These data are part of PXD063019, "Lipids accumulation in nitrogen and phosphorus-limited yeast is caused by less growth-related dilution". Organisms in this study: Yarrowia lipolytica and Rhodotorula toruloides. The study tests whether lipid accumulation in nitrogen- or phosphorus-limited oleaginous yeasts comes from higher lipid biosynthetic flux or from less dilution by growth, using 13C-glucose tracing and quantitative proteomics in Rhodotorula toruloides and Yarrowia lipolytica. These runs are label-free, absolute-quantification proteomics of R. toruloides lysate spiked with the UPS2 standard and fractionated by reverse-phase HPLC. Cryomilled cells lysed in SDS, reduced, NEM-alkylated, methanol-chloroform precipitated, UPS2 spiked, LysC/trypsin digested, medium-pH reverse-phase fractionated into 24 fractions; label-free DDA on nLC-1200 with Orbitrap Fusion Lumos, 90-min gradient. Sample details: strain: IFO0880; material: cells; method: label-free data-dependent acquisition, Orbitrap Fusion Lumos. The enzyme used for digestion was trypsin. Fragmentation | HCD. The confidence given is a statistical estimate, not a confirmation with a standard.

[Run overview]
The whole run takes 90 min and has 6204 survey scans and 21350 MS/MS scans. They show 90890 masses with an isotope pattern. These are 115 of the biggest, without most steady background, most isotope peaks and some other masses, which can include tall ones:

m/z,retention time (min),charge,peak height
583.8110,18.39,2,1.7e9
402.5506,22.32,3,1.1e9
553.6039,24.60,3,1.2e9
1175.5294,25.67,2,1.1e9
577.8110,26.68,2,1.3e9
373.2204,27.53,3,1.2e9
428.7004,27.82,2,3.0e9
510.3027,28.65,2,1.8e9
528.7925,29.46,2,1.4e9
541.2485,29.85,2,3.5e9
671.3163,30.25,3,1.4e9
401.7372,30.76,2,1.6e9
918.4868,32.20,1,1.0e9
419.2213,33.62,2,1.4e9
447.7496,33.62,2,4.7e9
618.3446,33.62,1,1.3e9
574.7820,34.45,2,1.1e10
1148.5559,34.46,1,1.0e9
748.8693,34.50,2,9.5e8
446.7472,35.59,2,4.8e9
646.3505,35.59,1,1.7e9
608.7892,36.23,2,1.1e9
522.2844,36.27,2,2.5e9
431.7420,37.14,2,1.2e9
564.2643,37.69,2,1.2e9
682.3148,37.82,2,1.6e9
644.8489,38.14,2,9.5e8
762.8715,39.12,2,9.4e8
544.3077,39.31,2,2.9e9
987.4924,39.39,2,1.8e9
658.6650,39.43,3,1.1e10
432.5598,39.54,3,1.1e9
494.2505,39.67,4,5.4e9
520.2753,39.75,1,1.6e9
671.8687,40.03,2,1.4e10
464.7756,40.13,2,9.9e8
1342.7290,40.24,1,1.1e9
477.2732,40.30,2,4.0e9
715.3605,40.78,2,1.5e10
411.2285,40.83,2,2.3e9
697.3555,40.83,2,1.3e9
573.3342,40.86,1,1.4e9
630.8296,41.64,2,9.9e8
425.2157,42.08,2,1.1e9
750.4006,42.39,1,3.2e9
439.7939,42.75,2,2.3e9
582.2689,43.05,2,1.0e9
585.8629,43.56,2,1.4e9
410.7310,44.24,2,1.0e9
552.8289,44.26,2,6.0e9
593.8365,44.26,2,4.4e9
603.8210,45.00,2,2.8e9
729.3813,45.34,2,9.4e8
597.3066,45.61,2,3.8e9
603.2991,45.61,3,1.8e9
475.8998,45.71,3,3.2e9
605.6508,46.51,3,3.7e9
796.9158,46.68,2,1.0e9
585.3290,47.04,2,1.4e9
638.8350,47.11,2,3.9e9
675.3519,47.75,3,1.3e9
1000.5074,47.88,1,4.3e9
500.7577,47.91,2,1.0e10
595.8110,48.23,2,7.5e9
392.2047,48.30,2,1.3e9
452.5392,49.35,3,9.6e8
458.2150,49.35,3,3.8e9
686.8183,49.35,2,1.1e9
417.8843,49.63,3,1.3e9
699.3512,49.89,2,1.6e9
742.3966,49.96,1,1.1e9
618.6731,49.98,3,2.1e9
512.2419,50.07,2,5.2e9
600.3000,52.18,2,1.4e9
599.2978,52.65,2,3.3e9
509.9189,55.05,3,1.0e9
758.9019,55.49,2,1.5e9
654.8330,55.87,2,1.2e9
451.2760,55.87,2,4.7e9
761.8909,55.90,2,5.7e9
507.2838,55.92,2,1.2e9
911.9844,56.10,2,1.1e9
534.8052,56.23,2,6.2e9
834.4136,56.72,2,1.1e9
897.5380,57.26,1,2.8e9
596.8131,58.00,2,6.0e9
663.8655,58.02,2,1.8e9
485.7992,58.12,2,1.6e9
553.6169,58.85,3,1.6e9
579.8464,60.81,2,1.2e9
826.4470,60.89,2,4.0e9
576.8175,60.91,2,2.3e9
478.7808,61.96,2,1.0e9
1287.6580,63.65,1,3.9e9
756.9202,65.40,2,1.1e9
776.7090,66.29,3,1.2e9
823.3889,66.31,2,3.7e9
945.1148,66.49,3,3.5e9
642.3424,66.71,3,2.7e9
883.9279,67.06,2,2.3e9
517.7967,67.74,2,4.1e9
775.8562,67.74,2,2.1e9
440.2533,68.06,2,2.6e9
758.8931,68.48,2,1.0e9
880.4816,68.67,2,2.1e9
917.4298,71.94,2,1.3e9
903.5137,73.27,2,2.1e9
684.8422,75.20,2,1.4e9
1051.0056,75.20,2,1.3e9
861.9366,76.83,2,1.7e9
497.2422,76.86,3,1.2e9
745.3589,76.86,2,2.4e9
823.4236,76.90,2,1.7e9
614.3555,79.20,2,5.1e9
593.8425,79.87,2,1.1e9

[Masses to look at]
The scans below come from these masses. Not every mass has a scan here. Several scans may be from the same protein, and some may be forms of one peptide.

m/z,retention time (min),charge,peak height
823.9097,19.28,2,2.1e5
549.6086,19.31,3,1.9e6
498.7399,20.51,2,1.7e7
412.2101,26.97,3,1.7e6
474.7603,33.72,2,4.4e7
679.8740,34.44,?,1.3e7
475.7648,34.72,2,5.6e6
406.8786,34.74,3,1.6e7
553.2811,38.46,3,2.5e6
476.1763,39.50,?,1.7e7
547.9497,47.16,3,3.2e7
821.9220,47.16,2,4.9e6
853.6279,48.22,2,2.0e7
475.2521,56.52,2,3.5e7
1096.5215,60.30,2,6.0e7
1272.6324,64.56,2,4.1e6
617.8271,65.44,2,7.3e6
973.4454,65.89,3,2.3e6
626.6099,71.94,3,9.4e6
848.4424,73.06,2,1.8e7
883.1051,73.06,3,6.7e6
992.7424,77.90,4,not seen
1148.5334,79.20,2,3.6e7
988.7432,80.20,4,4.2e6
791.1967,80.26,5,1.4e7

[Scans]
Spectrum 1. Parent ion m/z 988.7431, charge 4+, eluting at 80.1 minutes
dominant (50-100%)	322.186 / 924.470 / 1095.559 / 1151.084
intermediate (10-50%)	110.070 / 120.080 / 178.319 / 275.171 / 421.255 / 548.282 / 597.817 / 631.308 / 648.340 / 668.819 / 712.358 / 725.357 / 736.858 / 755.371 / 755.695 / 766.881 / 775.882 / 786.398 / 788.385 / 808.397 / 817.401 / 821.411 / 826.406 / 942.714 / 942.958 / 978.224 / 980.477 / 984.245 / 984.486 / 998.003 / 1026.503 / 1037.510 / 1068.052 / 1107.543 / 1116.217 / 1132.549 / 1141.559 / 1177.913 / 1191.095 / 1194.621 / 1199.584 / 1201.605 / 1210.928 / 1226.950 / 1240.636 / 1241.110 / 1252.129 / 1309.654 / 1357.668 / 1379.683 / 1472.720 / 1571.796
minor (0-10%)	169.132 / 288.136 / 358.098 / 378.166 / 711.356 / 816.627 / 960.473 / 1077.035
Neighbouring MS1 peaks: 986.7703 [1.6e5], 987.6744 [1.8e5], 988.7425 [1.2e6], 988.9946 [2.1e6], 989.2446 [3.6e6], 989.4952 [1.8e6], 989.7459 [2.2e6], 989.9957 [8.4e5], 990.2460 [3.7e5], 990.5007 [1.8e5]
Ranked matches:
  LAHVNAEEAYTHLTTPVFGTEVVYDVPNHVLMEQK [very strong, 99%]
Labelled peaks: [(1095.559, "y9"), (1151.084, "y20(2+)"), (924.470, "b17(2+)"), (322.186, "b3"), (1472.720, "y12"), (1141.559, "b21(2+)"), (1252.129, "y22(2+)"), (942.714, "y33(4+)"), (725.357, "b13(2+)"), (668.819, "b12(2+)"), (1309.654, "y11"), (817.401, "b15-H2O(2+)"), (1191.095, "b22(2+)"), (942.958, "y33(4+) isotope"), (548.282, "y9(2+)"), (984.486, "precursor-NH3(4+)"), (597.817, "y10(2+)"), (1177.913, "y31(3+)"), (826.406, "b15(2+)"), (1210.928, "y32(3+)"), (736.858, "y12(2+)"), (1240.636, "b23(2+)"), (1379.683, "b25(2+)"), (110.070, "Imm-H"), (1201.605, "y21(2+)"), (648.340, "y5"), (1571.796, "y13"), (421.255, "b4"), (984.245, "precursor-H2O(4+)"), (1194.621, "y10"), (1132.549, "b21-H2O(2+)"), (998.003, "b18(2+)"), (786.398, "y13(2+)"), (275.171, "y2"), (1199.584, "b11"), (775.882, "b14(2+)"), (1116.217, "y29(3+)"), (631.308, "y5-NH3"), (766.881, "b14-H2O(2+)"), (1026.503, "b19(2+)"), (120.080, "Imm-F"), (1077.035, "b20(2+)"), (960.473, "y34(4+)"), (378.166, "internal-VYD")]

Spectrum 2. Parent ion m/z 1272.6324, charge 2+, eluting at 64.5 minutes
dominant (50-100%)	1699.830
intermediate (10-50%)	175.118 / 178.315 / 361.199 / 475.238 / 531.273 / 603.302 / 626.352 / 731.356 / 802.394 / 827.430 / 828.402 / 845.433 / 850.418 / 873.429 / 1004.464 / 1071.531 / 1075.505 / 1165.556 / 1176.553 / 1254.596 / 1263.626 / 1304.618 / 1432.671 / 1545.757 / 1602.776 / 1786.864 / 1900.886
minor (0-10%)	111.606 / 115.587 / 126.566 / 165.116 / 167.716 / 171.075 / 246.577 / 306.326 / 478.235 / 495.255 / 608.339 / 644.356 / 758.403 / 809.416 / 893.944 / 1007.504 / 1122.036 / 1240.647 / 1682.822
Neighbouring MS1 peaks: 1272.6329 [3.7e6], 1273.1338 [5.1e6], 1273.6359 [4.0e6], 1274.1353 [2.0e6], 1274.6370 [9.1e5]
Ranked matches:
  LTSTGALNSPGLQQTAMAAQQNWR [very strong, 99%]
Labelled peaks: [(1699.830, "y15"), (873.429, "y7"), (802.394, "y6"), (1004.464, "y8"), (850.418, "y15(2+)"), (1075.505, "y9"), (1432.671, "y12"), (1176.553, "y10"), (1304.618, "y11"), (731.356, "y5"), (1263.626, "precursor-H2O(2+)"), (1786.864, "y16"), (1900.886, "y17"), (845.433, "b9"), (603.302, "y4"), (475.238, "y3"), (175.118, "y1"), (1602.776, "y14"), (531.273, "b6"), (827.430, "b9-H2O"), (1165.556, "y22(2+)"), (361.199, "y2"), (626.352, "b7-H2O"), (1545.757, "y13"), (1071.531, "y20(2+)"), (828.402, "b9-NH3"), (893.944, "y16(2+)"), (644.356, "b7"), (1682.822, "y15-NH3"), (1240.647, "b13"), (1122.036, "y21(2+)"), (758.403, "b8"), (1007.504, "y18(2+)")]

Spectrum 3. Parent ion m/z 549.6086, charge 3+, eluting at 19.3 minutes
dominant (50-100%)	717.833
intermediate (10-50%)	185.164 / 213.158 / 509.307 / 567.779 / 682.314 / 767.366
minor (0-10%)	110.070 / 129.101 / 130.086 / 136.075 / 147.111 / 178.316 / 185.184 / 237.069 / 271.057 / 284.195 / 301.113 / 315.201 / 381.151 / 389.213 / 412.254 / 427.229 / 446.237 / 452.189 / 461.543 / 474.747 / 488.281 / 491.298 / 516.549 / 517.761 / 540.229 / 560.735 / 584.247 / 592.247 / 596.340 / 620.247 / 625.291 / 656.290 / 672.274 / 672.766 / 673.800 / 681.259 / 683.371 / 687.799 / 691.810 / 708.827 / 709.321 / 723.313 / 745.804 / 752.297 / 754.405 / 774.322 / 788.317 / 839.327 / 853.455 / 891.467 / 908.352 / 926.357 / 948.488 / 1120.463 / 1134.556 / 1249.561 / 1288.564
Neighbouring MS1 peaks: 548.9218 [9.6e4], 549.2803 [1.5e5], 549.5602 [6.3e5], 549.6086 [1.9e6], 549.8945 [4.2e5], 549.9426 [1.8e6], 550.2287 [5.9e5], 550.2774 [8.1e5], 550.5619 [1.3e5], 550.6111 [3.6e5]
Ranked matches:
  LVANDGEGHASSPPPAK [very strong, 99%]
Labelled peaks: [(717.833, "y15(2+)"), (185.164, "a2"), (213.158, "b2"), (682.314, "y14(2+)"), (767.366, "y16(2+)"), (509.307, "y5"), (567.779, "y12(2+)"), (625.291, "y13(2+)"), (709.321, "y15-NH3(2+)"), (754.405, "y8"), (708.827, "y15-H2O(2+)"), (683.371, "y7"), (412.254, "y4"), (948.488, "y10"), (315.201, "y3"), (596.340, "y6"), (110.070, "Imm-H"), (891.467, "y9"), (129.101, "y1-H2O"), (147.111, "y1"), (474.747, "y10(2+)"), (673.800, "y14-NH3(2+)"), (1134.556, "y12"), (284.195, "b3"), (381.151, "internal-GEGH"), (130.086, "y1-NH3"), (301.113, "internal-AND"), (446.237, "y9(2+)")]

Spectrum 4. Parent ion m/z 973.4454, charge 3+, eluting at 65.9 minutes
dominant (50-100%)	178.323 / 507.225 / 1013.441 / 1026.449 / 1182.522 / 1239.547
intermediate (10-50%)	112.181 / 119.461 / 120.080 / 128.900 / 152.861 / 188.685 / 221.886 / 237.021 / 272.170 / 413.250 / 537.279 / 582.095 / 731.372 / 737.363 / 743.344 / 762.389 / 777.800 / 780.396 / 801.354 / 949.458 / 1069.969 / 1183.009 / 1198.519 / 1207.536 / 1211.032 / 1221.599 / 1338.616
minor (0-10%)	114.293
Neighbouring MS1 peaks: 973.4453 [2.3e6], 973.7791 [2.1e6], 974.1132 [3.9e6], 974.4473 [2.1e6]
Ranked matches:
  LGGGGVGGPGASPSGFGGFGFGGAPN(deam)GTM(ox)HSPR [moderate, 75%]
  LGGGGVGGPGASPSGFGGFGFGGAPN(deam)GTMH(ox)SPR [very weak, 10%]
Labelled peaks (top candidate): [(1239.547, "y27(2+)"), (1013.441, "y9"), (507.225, "y9(2+)"), (1182.522, "y25(2+)"), (1026.449, "y21(2+)"), (1211.032, "y26(2+)"), (537.279, "b8-H2O"), (1069.969, "y22(2+)"), (1198.519, "y12"), (1207.536, "y27-CH4SO(2+)"), (762.389, "b11-H2O"), (737.363, "y7-CH4SO"), (272.170, "y2"), (1338.616, "y14-CH4SO"), (120.080, "Imm-F"), (780.396, "b11")]

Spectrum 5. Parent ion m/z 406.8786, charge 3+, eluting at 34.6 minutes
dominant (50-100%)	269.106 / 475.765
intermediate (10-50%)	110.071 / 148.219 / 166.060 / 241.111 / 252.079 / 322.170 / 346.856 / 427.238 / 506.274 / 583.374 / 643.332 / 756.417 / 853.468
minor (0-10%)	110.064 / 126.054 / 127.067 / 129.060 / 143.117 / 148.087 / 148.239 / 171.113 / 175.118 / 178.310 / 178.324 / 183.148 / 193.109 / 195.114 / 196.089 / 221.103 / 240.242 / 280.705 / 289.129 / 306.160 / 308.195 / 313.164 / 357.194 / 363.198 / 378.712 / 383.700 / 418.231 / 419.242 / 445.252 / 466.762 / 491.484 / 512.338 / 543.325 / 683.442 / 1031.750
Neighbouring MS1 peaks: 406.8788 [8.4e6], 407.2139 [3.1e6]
Ranked matches:
  MHPPLHSLMR [very strong, 99%]
Labelled peaks: [(475.765, "y8(2+)"), (269.106, "b2"), (427.238, "y7(2+)"), (853.468, "y7"), (110.071, "Imm-H"), (506.274, "y4"), (643.332, "y5"), (756.417, "y6"), (322.170, "y5(2+)"), (241.111, "a2"), (466.762, "y8-H2O(2+)"), (175.118, "y1"), (308.195, "internal-PPL"), (378.712, "y6(2+)"), (363.198, "y9(3+)"), (419.242, "y3"), (418.231, "y7-H2O(2+)"), (313.164, "y5-H2O(2+)"), (445.252, "internal-HPPL"), (289.129, "y2-NH3"), (195.114, "internal-PP"), (306.160, "y2")]

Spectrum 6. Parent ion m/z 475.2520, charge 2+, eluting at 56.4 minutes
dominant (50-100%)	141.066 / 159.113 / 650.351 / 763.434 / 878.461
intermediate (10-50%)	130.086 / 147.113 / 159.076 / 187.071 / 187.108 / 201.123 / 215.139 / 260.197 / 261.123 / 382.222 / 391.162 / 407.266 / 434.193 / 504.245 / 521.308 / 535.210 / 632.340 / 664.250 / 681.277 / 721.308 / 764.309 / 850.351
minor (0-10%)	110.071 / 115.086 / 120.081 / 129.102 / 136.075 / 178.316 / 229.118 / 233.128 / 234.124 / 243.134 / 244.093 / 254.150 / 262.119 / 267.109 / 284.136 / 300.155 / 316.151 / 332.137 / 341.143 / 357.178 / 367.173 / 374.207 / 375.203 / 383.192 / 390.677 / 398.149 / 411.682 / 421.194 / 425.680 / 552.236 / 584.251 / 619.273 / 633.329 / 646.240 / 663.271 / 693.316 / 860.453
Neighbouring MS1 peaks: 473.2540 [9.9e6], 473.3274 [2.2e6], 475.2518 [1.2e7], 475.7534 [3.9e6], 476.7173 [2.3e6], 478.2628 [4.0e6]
Ranked matches:
  ADLENFIK [very strong, 99%]
Labelled peaks: [(763.434, "y6"), (650.351, "y5"), (878.461, "y7"), (521.308, "y4"), (187.071, "b2"), (159.076, "a2"), (147.113, "y1"), (382.222, "y6(2+)"), (201.123, "internal-DL-CO"), (260.197, "y2"), (504.245, "internal-LENF"), (130.086, "y1-NH3"), (632.340, "y5-H2O"), (391.162, "internal-ENF"), (407.266, "y3"), (215.139, "internal-LE-CO"), (243.134, "internal-LE"), (357.178, "internal-LEN"), (244.093, "internal-EN"), (262.119, "internal-NF"), (300.155, "b3"), (129.102, "y1-H2O"), (120.081, "Imm-F"), (633.329, "y5-NH3"), (234.124, "internal-NF-CO"), (860.453, "y7-H2O"), (375.203, "internal-NFI"), (229.118, "internal-DL")]

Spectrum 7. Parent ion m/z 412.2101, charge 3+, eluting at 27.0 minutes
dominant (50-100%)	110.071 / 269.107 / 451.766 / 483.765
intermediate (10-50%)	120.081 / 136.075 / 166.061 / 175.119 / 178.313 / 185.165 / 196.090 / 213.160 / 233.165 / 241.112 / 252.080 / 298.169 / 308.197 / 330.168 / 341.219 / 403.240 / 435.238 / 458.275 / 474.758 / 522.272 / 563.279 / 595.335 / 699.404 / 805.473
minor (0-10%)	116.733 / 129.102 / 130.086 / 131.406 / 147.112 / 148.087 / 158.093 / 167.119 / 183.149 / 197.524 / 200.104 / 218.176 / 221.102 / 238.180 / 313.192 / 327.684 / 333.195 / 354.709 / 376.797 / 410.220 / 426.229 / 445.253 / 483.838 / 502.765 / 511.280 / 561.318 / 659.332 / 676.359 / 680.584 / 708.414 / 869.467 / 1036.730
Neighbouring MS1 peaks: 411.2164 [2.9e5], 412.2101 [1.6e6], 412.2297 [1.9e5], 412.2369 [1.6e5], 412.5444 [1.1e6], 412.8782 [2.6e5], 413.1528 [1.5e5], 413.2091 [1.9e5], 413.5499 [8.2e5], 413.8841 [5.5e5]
Compared with scan 5, the neutral mass is about 15.99 Da heavier. Shared peaks include scan 5's b2 and y1. Shifted by that mass, divided by the ion's charge: scan 5's y3 to 435.238, y4 to 522.272, y5 to 659.332, y5(2+) to 330.168, y7 to 869.467.
Ranked matches:
  MHPPLHSLM(ox)R [very strong, 99%]
Labelled peaks: [(483.765, "y8(2+)"), (451.766, "y8-CH4SO(2+)"), (269.107, "b2"), (110.071, "Imm-H"), (435.238, "y3"), (241.112, "a2"), (805.473, "y7-CH4SO"), (595.335, "y5-CH4SO"), (298.169, "y5-CH4SO(2+)"), (175.119, "y1"), (522.272, "y4"), (474.758, "y8-H2O(2+)"), (330.168, "y5(2+)"), (458.275, "y4-CH4SO"), (308.197, "internal-PPL"), (659.332, "y5"), (869.467, "y7"), (708.414, "y6-CH4SO"), (426.229, "y7-H2O(2+)"), (445.253, "internal-HPPL"), (158.093, "y1-NH3")]

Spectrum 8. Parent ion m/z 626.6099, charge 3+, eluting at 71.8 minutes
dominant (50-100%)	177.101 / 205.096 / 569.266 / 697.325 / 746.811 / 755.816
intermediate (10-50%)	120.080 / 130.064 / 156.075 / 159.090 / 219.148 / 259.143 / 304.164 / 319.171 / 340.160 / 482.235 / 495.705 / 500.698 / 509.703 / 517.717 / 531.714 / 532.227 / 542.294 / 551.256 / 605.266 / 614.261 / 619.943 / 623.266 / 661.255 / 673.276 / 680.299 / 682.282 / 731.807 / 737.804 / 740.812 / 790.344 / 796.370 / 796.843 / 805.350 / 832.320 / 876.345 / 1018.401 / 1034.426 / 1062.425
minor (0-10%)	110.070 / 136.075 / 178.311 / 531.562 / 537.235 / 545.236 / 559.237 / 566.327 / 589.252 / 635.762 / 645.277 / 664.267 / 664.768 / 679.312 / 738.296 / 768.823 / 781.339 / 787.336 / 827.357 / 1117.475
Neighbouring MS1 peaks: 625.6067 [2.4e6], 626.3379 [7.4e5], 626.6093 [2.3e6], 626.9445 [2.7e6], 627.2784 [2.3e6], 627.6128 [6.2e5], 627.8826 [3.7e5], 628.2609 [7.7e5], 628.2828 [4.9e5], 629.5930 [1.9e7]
Ranked matches: none found

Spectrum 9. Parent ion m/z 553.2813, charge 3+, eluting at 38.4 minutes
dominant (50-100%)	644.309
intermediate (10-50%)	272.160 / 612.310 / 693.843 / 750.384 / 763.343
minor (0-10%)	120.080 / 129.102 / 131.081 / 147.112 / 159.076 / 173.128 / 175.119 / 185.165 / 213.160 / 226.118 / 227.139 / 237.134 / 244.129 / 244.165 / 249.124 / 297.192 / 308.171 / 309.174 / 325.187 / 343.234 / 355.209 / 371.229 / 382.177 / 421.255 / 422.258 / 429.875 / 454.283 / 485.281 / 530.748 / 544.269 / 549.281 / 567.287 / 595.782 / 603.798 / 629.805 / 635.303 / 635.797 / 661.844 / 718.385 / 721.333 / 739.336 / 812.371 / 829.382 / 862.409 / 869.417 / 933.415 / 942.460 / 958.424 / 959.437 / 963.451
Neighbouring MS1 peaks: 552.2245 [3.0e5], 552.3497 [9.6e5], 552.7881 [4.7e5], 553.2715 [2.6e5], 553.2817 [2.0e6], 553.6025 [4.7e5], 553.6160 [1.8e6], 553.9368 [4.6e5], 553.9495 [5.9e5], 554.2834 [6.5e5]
Ranked matches:
  SALVPTRPDGDNLM(ox)R [very strong, 99%]
Labelled peaks: [(644.309, "y11(2+)"), (612.310, "b12(2+)"), (272.160, "b3"), (693.843, "y12(2+)"), (750.384, "y13(2+)"), (661.844, "y12-CH4SO(2+)"), (159.076, "b2"), (718.385, "y13-CH4SO(2+)"), (131.081, "a2"), (371.229, "b4"), (185.165, "internal-LV-CO"), (343.234, "a4"), (635.797, "y11-NH3(2+)"), (635.303, "y11-H2O(2+)"), (549.281, "y4"), (567.287, "internal-PTRPD"), (721.333, "y6"), (175.119, "y1"), (244.165, "a3"), (213.160, "internal-LV"), (595.782, "y10(2+)"), (933.415, "y8"), (355.209, "internal-PTR"), (485.281, "y4-CH4SO")]

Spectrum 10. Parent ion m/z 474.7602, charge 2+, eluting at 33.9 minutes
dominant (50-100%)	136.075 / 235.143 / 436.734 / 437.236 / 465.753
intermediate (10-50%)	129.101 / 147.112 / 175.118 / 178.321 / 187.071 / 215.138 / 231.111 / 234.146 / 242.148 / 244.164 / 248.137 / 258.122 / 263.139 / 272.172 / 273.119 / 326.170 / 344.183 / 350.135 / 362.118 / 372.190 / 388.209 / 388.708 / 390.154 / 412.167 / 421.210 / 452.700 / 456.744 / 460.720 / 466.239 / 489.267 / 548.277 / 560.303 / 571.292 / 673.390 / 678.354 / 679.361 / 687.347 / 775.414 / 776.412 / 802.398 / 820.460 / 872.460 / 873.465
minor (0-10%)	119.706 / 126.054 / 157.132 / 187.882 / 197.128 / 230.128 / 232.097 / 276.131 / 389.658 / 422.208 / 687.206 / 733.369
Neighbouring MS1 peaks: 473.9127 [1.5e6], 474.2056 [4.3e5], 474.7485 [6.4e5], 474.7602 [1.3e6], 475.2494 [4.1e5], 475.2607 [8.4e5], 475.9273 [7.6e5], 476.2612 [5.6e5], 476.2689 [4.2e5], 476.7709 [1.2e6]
Ranked matches:
  QFLASASPK [very strong, 99%]
Labelled peaks: [(465.753, "precursor-H2O(2+)"), (560.303, "y6"), (244.164, "y2"), (489.267, "y5"), (673.390, "y7"), (129.101, "y1-H2O"), (147.112, "y1"), (687.347, "b7-H2O"), (466.239, "precursor-NH3(2+)"), (372.190, "b3-NH3"), (802.398, "b8"), (248.137, "a2"), (820.460, "y8"), (258.122, "b2-H2O"), (276.131, "b2")]

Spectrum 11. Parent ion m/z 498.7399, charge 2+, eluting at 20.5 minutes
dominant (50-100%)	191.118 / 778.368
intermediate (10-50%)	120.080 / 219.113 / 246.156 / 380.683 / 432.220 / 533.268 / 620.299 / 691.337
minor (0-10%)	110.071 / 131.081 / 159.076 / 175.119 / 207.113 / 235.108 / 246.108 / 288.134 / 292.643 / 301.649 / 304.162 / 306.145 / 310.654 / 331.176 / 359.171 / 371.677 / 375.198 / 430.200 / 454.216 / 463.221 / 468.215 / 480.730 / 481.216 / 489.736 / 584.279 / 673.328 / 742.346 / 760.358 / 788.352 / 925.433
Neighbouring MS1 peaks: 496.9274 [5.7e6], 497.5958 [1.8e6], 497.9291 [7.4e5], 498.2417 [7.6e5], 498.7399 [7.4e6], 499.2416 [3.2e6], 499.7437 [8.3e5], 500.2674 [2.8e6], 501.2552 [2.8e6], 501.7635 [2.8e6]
Ranked matches:
  AFSASTGAER [very strong, 99%]
Labelled peaks: [(778.368, "y8"), (191.118, "a2"), (620.299, "y6"), (120.080, "Imm-F"), (691.337, "y7"), (219.113, "b2"), (380.683, "y8-H2O(2+)"), (533.268, "y5"), (432.220, "y4"), (288.134, "b3-H2O"), (489.736, "precursor-H2O(2+)"), (306.145, "b3"), (359.171, "b4-H2O"), (760.358, "y8-H2O"), (454.216, "y9-H2O(2+)"), (175.119, "y1"), (159.076, "internal-SA"), (131.081, "internal-SA-CO"), (463.221, "y9(2+)"), (235.108, "internal-FS"), (301.649, "y6-H2O(2+)"), (375.198, "y3"), (925.433, "y9"), (673.328, "y7-H2O"), (304.162, "y2"), (246.108, "internal-SAS"), (207.113, "internal-FS-CO"), (310.654, "y6(2+)")]

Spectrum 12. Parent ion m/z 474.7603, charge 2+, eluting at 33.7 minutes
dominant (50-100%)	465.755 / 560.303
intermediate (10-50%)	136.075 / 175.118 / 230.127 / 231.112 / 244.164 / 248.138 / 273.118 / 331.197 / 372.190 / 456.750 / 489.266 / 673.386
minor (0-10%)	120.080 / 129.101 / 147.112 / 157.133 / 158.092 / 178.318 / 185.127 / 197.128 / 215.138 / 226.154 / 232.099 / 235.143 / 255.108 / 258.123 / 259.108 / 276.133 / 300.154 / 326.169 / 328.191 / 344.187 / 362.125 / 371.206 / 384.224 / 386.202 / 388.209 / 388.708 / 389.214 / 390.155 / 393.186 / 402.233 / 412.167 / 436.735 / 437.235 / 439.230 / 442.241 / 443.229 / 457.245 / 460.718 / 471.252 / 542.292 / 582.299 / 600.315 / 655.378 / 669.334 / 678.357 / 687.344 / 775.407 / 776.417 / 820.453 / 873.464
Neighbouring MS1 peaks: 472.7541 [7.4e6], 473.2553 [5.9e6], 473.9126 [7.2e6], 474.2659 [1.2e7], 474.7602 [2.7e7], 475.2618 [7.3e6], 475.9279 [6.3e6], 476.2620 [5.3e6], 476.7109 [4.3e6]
The same precursor as scan 10 and at about the same time. Shared peaks include scan 10's b2, y1, y2, y5, y6, y7 and y8.
Ranked matches:
  QFLASASPK [very strong, 99%]
Labelled peaks: [(465.755, "precursor-H2O(2+)"), (560.303, "y6"), (489.266, "y5"), (673.386, "y7"), (244.164, "y2"), (372.190, "b3-NH3"), (248.138, "a2"), (331.197, "y3"), (258.123, "b2-H2O"), (157.133, "internal-LA-CO"), (687.344, "b7-H2O"), (820.453, "y8"), (276.133, "b2"), (402.233, "y4"), (542.292, "y6-H2O"), (389.214, "b3"), (259.108, "b2-NH3"), (371.206, "b3-H2O"), (226.154, "y2-H2O"), (185.127, "internal-LA"), (129.101, "y1-H2O"), (147.112, "y1"), (120.080, "Imm-F"), (442.241, "b4-H2O"), (471.252, "y5-H2O"), (384.224, "y4-H2O"), (600.315, "b6-H2O"), (655.378, "y7-H2O"), (443.229, "b4-NH3"), (328.191, "y7-H2O(2+)")]

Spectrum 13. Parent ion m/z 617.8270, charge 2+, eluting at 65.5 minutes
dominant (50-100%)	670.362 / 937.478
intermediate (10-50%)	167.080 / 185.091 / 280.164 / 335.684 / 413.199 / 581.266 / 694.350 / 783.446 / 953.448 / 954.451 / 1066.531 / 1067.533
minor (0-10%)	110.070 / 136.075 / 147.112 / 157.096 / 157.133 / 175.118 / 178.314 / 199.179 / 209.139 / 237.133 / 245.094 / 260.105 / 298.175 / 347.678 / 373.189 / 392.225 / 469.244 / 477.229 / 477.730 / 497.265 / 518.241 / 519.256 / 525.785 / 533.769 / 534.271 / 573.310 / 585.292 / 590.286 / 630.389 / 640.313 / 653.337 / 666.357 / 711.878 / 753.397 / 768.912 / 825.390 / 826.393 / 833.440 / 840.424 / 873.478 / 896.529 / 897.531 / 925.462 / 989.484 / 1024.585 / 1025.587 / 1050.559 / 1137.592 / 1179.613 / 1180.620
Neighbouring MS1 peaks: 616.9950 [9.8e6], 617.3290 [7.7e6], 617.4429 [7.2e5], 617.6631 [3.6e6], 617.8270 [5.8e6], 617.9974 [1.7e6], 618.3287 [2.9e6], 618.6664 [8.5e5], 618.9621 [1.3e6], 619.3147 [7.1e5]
Ranked matches:
  PSLPSLAQMYK [very strong, 99%]
Labelled peaks: [(937.478, "y8"), (280.164, "b3-H2O"), (185.091, "b2"), (167.080, "b2-H2O"), (1137.592, "y10"), (298.175, "b3"), (469.244, "y8(2+)"), (1050.559, "y9"), (525.785, "y9(2+)"), (840.424, "y7"), (157.096, "a2"), (640.313, "y5"), (136.075, "Imm-Y"), (753.397, "y6"), (147.112, "y1")]

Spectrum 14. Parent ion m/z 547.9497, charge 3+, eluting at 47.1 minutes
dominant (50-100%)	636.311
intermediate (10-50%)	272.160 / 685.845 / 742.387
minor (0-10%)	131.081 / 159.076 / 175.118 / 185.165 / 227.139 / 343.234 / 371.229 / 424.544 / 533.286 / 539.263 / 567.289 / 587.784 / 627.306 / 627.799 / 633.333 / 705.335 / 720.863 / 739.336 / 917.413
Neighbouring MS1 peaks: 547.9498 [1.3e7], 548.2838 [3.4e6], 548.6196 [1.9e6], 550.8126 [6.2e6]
Compared with scan 9, this peptide measures about 15.99 Da lighter. Recurring here: scan 9's b2, b3, b4 and y1. Moved by the same mass, divided by the ion's charge: that scan's y4 to 533.286, y6 to 705.335, y8 to 917.413, y10(2+) to 587.784, y11(2+) to 636.311.
Ranked matches:
  SALVPTRPDGDNLMR [very strong, 99%]
Labelled peaks: [(636.311, "y11(2+)"), (685.845, "y12(2+)"), (742.387, "y13(2+)"), (272.160, "b3"), (159.076, "b2"), (131.081, "a2"), (533.286, "y4"), (343.234, "a4"), (371.229, "b4"), (627.306, "y11-H2O(2+)"), (705.335, "y6"), (917.413, "y8"), (627.799, "y11-NH3(2+)"), (175.118, "y1"), (587.784, "y10(2+)"), (567.289, "internal-PTRPD")]

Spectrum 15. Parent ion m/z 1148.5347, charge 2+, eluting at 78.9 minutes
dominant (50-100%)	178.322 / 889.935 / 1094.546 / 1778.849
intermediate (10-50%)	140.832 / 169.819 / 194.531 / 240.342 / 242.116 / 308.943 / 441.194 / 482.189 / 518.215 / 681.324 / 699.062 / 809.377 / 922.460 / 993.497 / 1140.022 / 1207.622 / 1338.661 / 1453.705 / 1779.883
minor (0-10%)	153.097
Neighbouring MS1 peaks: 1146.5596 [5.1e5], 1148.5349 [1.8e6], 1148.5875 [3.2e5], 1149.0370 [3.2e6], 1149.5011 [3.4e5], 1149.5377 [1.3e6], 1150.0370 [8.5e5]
Ranked matches:
  ASTEEPDLDMLTALQNQEYK [strong, 90%]
Labelled peaks: [(1778.849, "y15"), (1094.546, "y9"), (889.935, "y15(2+)"), (993.497, "y8"), (922.460, "y7"), (1338.661, "y11"), (809.377, "y6"), (1453.705, "y12"), (441.194, "internal-PDLD"), (681.324, "y5"), (1207.622, "y10"), (518.215, "b5"), (1140.022, "precursor-NH3(2+)"), (242.116, "b3-H2O")]

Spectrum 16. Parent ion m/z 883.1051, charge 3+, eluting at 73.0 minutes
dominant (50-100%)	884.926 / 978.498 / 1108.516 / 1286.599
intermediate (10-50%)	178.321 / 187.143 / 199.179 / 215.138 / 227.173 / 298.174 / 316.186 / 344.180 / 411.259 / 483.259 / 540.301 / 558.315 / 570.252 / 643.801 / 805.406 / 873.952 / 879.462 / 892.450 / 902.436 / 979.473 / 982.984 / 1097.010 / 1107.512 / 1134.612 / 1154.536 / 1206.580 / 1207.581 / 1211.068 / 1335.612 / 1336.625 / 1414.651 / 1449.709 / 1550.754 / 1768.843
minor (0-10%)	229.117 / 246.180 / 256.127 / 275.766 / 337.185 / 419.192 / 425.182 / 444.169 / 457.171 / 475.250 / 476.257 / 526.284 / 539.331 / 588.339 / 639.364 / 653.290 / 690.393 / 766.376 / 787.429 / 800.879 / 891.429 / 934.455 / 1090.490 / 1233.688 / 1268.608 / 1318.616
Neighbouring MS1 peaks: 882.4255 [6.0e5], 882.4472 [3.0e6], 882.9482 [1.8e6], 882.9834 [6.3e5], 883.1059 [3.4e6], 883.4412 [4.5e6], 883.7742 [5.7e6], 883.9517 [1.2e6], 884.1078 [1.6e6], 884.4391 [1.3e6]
Ranked matches:
  IILDC(nem)PVPASVGAPSAEPHASESFK [strong, 90%]
Labelled peaks: [(884.926, "y18(2+)"), (1286.599, "y12"), (982.984, "y20(2+)"), (902.436, "y8"), (227.173, "b2"), (1414.651, "y14"), (199.179, "a2"), (1211.068, "y23(2+)"), (643.801, "y12(2+)"), (1097.010, "y21(2+)"), (1154.536, "y22(2+)"), (1768.843, "y18"), (570.252, "internal-ILDC(nem)"), (879.462, "b7"), (934.455, "y19(2+)"), (800.879, "y16(2+)"), (425.182, "internal-C(nem)PV"), (457.171, "internal-LDC(nem)"), (256.127, "internal-PAS")]

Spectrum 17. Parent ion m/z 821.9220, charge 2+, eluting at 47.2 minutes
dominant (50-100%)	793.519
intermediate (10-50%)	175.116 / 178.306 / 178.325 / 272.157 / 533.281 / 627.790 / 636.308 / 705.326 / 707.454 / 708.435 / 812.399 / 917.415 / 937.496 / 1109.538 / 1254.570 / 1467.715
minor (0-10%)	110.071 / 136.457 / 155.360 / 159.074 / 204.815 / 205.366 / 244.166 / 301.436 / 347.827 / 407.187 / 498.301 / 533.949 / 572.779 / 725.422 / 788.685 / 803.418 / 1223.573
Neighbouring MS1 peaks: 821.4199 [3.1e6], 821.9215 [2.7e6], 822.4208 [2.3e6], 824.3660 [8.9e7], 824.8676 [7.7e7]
Ranked matches:
  SALVPTRPDGDNLMR at M+1 [very strong, 99%]
Labelled peaks: [(937.496, "b9"), (705.326, "y6"), (1109.538, "b11"), (533.281, "y4"), (272.157, "b3"), (1254.570, "y11-NH3"), (175.116, "y1"), (1467.715, "b14"), (812.399, "precursor-H2O(2+)"), (627.790, "y11-NH3(2+)"), (917.415, "y8"), (636.308, "y11(2+)"), (725.422, "b7"), (1223.573, "b12"), (244.166, "a3"), (159.074, "b2")]

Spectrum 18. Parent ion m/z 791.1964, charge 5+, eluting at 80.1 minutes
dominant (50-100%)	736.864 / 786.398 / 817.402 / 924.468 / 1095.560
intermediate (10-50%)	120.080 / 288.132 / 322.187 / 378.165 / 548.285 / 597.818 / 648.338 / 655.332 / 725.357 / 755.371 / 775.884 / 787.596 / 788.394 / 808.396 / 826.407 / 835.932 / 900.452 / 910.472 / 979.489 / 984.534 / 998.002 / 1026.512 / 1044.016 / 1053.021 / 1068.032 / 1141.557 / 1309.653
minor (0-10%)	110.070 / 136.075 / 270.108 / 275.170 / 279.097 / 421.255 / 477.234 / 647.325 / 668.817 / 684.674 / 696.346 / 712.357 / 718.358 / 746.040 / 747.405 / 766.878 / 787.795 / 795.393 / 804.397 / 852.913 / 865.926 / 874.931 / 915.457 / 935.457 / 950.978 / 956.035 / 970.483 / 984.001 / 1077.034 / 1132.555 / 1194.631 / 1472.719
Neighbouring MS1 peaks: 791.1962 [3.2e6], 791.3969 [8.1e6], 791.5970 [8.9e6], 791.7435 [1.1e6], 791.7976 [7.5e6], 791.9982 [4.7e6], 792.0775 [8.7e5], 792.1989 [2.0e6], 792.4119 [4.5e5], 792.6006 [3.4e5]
Same neutral mass as scan 1, in a different charge state and at about the same time. Shared peaks include scan 1's y9, y9(2+), y10, y10(2+), y11, y12, y12(2+) and y13(2+).
Ranked matches:
  LAHVNAEEAYTHLTTPVFGTEVVYDVPNHVLMEQK [very strong, 99%]
Labelled peaks: [(924.468, "b17(2+)"), (736.864, "y12(2+)"), (786.398, "y13(2+)"), (817.402, "b15-H2O(2+)"), (1095.560, "y9"), (826.407, "b15(2+)"), (835.932, "y14(2+)"), (548.285, "y9(2+)"), (597.818, "y10(2+)"), (120.080, "Imm-F"), (998.002, "b18(2+)"), (1026.512, "b19(2+)"), (1141.557, "b21(2+)"), (725.357, "b13(2+)"), (655.332, "y11(2+)"), (979.489, "y17(2+)"), (378.165, "internal-VYD"), (1044.016, "y18-H2O(2+)"), (787.596, "precursor-H2O(5+)"), (775.884, "b14(2+)"), (1053.021, "y18(2+)"), (322.187, "b3"), (1068.032, "b20-H2O(2+)"), (900.452, "y15(2+)"), (648.338, "y5"), (1309.653, "y11"), (787.795, "precursor-NH3(5+)"), (1472.719, "y12"), (668.817, "b12(2+)"), (766.878, "b14-H2O(2+)"), (970.483, "y17-H2O(2+)"), (1132.555, "b21-H2O(2+)"), (477.234, "internal-VVYD"), (684.674, "b19(3+)"), (915.457, "b17-H2O(2+)"), (1194.631, "y10"), (950.978, "y16(2+)"), (865.926, "b16-H2O(2+)"), (421.255, "b4"), (275.170, "y2"), (747.405, "y6"), (136.075, "Imm-Y"), (110.070, "Imm-H"), (935.457, "b9"), (718.358, "b20(3+)"), (1077.034, "b20(2+)"), (279.097, "internal-YD"), (874.931, "b16(2+)")]

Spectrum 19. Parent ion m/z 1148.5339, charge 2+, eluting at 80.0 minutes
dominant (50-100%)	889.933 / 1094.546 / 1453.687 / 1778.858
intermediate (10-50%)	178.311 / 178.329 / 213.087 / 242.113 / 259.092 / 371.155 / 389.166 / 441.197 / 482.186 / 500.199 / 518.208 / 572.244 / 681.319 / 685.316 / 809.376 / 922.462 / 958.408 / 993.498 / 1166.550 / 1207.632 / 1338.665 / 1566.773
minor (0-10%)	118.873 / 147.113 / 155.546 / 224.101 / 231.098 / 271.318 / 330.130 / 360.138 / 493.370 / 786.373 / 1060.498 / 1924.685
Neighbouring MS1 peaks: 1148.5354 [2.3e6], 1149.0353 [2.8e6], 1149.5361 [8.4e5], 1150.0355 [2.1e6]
The same precursor as scan 15. Shared peaks include that scan's y7, y8, y9, y10, y11, y12, y15 and y15(2+).
Ranked matches:
  ASTEEPDLDMLTALQNQEYK [very strong, 99%]
Labelled peaks: [(1778.858, "y15"), (889.933, "y15(2+)"), (1094.546, "y9"), (1453.687, "y12"), (993.498, "y8"), (922.462, "y7"), (1338.665, "y11"), (1207.632, "y10"), (681.319, "y5"), (809.376, "y6"), (441.197, "internal-PDLD"), (518.208, "b5"), (500.199, "b5-H2O"), (371.155, "b4-H2O"), (389.166, "b4"), (213.087, "internal-PD"), (1566.773, "y13"), (242.113, "b3-H2O"), (259.092, "internal-EE"), (360.138, "internal-TEE"), (231.098, "internal-TE"), (1060.498, "y18-H2O(2+)"), (147.113, "y1")]

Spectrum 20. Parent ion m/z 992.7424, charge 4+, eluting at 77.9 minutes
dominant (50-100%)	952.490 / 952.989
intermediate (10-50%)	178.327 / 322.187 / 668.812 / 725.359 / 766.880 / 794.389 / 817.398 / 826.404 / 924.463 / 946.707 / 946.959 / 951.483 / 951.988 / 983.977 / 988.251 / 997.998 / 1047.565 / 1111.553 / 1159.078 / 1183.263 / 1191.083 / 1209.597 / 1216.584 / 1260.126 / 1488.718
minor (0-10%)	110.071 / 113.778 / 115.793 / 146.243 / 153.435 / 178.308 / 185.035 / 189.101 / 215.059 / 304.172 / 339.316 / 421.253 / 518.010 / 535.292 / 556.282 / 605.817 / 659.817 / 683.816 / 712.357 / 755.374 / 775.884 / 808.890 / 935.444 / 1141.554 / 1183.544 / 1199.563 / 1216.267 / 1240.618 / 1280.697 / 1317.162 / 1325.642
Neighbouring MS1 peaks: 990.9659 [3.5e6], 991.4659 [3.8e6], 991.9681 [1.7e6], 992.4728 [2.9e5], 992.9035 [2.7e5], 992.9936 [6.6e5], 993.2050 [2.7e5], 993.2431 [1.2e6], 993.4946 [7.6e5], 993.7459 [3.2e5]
Compared with scan 18, this peptide measures about 15.99 Da heavier. The peaks in common include that scan's b9, b12(2+), b13(2+), b14(2+), b15(2+), b17(2+), b18(2+) and b21(2+). Shifted by that mass, divided by the ion's charge: scan 18's y9 to 1111.553, y9(2+) to 556.282, y10(2+) to 605.817, y11 to 1325.642, y12 to 1488.718.
Ranked matches:
  LAHVNAEEAYTHLTTPVFGTEVVYDVPNHVLM(ox)EQK [very strong, 99%]
Labelled peaks: [(1111.553, "y9"), (1159.078, "y20(2+)"), (322.187, "b3"), (725.359, "b13(2+)"), (946.707, "y33(4+)"), (817.398, "b15-H2O(2+)"), (924.463, "b17(2+)"), (1260.126, "y22(2+)"), (668.812, "b12(2+)"), (988.251, "precursor-H2O(4+)"), (794.389, "y13(2+)"), (766.880, "b14-H2O(2+)"), (1191.083, "b22(2+)"), (1488.718, "y12"), (1209.597, "y21(2+)"), (997.998, "b18(2+)"), (946.959, "y33(4+) isotope"), (826.404, "b15(2+)"), (556.282, "y9(2+)"), (421.253, "b4"), (605.817, "y10(2+)"), (935.444, "b9"), (110.071, "Imm-H"), (1216.267, "y32(3+)"), (1240.618, "b23(2+)"), (1141.554, "b21(2+)"), (775.884, "b14(2+)"), (1325.642, "y11"), (1199.563, "b11"), (659.817, "b12-H2O(2+)"), (304.172, "b3-H2O"), (535.292, "b5")]

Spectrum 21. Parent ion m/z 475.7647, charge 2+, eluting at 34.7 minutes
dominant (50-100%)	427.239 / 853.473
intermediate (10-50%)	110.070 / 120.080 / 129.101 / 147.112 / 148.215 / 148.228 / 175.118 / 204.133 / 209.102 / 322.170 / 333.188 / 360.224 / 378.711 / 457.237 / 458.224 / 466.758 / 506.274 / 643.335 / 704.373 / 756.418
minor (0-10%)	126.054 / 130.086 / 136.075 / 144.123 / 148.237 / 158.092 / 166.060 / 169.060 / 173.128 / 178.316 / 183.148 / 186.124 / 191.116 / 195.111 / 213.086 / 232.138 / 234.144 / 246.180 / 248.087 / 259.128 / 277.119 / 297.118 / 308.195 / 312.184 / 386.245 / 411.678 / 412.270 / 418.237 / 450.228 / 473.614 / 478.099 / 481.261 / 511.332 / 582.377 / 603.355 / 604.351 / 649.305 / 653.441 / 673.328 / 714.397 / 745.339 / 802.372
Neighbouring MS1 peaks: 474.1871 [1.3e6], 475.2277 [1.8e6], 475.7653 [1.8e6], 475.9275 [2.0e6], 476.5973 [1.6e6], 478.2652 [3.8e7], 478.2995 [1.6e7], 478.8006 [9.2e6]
Compared with scan 5, the neutral mass is about 268.10 Da lighter. The two peak together, so the shorter may have broken off the longer in the ion source. Shared peaks include that scan's y1, y4, y5, y5(2+), y6, y6(2+), y7 and y7(2+).
Ranked matches:
  PPLHSLMR [very strong, 98%]
Labelled peaks: [(427.239, "y7(2+)"), (853.473, "y7"), (643.335, "y5"), (322.170, "y5(2+)"), (110.070, "Imm-H"), (175.118, "y1"), (756.418, "y6"), (506.274, "y4"), (378.711, "y6(2+)"), (466.758, "precursor-H2O(2+)"), (195.111, "b2"), (418.237, "y7-H2O(2+)"), (308.195, "b3"), (158.092, "y1-NH3")]

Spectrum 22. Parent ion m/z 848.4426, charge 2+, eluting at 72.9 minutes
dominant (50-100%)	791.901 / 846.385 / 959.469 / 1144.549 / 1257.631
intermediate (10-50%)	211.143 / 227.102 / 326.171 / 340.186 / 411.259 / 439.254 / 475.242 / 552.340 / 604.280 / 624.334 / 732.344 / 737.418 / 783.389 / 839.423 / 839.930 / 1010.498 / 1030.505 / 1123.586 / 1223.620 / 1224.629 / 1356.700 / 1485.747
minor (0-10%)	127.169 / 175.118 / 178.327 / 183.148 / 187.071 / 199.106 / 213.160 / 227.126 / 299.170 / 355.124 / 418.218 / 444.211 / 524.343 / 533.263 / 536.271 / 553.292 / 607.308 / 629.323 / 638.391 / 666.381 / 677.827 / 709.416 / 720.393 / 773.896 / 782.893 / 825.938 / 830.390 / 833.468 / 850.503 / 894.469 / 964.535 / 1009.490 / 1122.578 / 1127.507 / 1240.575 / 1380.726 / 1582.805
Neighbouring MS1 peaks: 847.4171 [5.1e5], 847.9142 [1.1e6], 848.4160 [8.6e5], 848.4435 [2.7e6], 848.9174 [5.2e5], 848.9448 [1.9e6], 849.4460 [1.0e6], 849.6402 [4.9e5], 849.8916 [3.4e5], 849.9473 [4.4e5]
Ranked matches:
  IPEVLNAINQEGGWR [very strong, 99%]
Labelled peaks: [(1144.549, "y10"), (791.901, "y14(2+)"), (1257.631, "y11"), (959.469, "y8"), (846.385, "y7"), (1030.505, "y9"), (439.254, "b4"), (1356.700, "y12"), (326.171, "internal-PEV"), (340.186, "b3"), (839.930, "precursor-NH3(2+)"), (1485.747, "y13"), (227.102, "internal-PE"), (411.259, "a4"), (737.418, "b7"), (552.340, "b5"), (211.143, "b2"), (475.242, "y4"), (783.389, "y14-NH3(2+)"), (732.344, "y6"), (604.280, "y5"), (624.334, "internal-PEVLNA"), (183.148, "a2"), (666.381, "b6"), (175.118, "y1"), (524.343, "a5"), (850.503, "b8"), (720.393, "b7-NH3"), (629.323, "y11(2+)"), (1582.805, "y14"), (418.218, "y3"), (782.893, "y14-H2O(2+)"), (187.071, "internal-EG"), (199.106, "internal-PE-CO"), (638.391, "a6"), (964.535, "b9"), (299.170, "internal-LNA"), (213.160, "internal-VL"), (833.468, "b8-NH3")]

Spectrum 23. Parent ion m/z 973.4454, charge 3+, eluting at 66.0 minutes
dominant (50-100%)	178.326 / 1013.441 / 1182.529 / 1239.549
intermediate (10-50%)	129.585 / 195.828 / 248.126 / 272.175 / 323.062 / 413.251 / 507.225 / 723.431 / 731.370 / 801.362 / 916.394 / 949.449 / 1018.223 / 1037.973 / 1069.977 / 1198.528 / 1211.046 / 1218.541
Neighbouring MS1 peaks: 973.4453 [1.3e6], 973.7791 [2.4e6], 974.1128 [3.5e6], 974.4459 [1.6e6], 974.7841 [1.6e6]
Ranked matches:
  LGGGGVGGPGASPSGFGGFGFGGAPN(deam)GTM(ox)HSPR [moderate, 70%]
  LGGGGVGGPGASPSGFGGFGFGGAPN(deam)GTMH(ox)SPR [very weak, 15%]
Labelled peaks (top candidate): [(1239.549, "y27(2+)"), (1013.441, "y9"), (1182.529, "y25(2+)"), (507.225, "y9(2+)"), (801.362, "y7"), (1211.046, "y26(2+)"), (949.449, "y9-CH4SO"), (916.394, "y8"), (1198.528, "y12"), (1069.977, "y22(2+)"), (1037.973, "y22-CH4SO(2+)"), (272.175, "y2")]

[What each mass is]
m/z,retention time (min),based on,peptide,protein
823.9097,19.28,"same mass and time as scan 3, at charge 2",LVANDGEGHASSPPPAK,Proteophosphoglycan ppg4 (A0A0K3CM17)
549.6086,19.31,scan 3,LVANDGEGHASSPPPAK,Proteophosphoglycan ppg4 (A0A0K3CM17)
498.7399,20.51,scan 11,AFSASTGAER,Proteophosphoglycan ppg4 (A0A0K3CM17)
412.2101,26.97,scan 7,MHPPLHSLM(ox)R,Cytochrome P450 (A0A0K3CAX2)
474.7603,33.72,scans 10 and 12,QFLASASPK,P-loop containing nucleoside triphosphate hydrolase protein (A0A2T0AAQ8)
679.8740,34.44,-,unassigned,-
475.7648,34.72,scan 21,PPLHSLMR,Cytochrome P450 (A0A0K3CAX2)
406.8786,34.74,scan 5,MHPPLHSLMR,Cytochrome P450 (A0A0K3CAX2)
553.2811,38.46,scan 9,SALVPTRPDGDNLM(ox)R,P-loop containing nucleoside triphosphate hydrolase protein (A0A2T0AAQ8)
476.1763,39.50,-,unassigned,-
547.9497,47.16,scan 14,SALVPTRPDGDNLMR,P-loop containing nucleoside triphosphate hydrolase protein (A0A2T0AAQ8)
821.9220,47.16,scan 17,SALVPTRPDGDNLMR at M+1,P-loop containing nucleoside triphosphate hydrolase protein (A0A2T0AAQ8)
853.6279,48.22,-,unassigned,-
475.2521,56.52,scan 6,ADLENFIK,P-loop containing nucleoside triphosphate hydrolase protein (A0A2T0AAQ8)
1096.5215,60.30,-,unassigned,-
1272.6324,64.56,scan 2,LTSTGALNSPGLQQTAMAAQQNWR,RNA-binding protein VTS1 (A0A0K3CSR7)
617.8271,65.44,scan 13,PSLPSLAQMYK,Proteophosphoglycan ppg4 (A0A0K3CM17)
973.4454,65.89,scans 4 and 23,LGGGGVGGPGASPSGFGGFGFGGAPN(deam)GTM(ox)HSPR (site uncertain),RNA-binding protein VTS1 (A0A0K3CSR7)
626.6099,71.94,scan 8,unassigned,-
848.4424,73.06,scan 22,IPEVLNAINQEGGWR,P-loop containing nucleoside triphosphate hydrolase protein (A0A2T0AAQ8)
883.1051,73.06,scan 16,IILDC(nem)PVPASVGAPSAEPHASESFK,Cytochrome P450 (A0A0K3CAX2)
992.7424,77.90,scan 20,LAHVNAEEAYTHLTTPVFGTEVVYDVPNHVLM(ox)EQK,Cytochrome P450 (A0A0K3CAX2)
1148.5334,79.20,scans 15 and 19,ASTEEPDLDMLTALQNQEYK,Cytochrome P450 (A0A0K3CAX2)
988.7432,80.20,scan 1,LAHVNAEEAYTHLTTPVFGTEVVYDVPNHVLMEQK,Cytochrome P450 (A0A0K3CAX2)
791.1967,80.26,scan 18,LAHVNAEEAYTHLTTPVFGTEVVYDVPNHVLMEQK,Cytochrome P450 (A0A0K3CAX2)

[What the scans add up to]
- Scans 1, 5, 7, 15, 16, 18, 19, 20 and 21: 5 peptides of Cytochrome P450 (FGENESH: predicted gene_3.89, A0A0K3CAX2). These scans cover residues 100-134, 257-276, 361-370 and 372-396 of its 535 residues.
- Scans 2, 4 and 23: 2 peptides of RNA-binding protein VTS1 (FGENESH: predicted gene_18.87, A0A0K3CSR7). These scans cover residues 543-566 and 700-732 of its 895 residues.
- Scans 3, 11 and 13: 3 peptides of Proteophosphoglycan ppg4 (FGENESH: predicted gene_11.99, A0A0K3CM17). These scans cover residues 27-37, 85-101 and 361-370 of its 960 residues.
- Scans 6, 9, 10, 12, 14, 17 and 22: 4 peptides of P-loop containing nucleoside triphosphate hydrolase protein (AAT19DRAFT_14112, A0A2T0AAQ8). These scans cover residues 247-255, 535-549, 655-669 and 829-836 of its 1135 residues.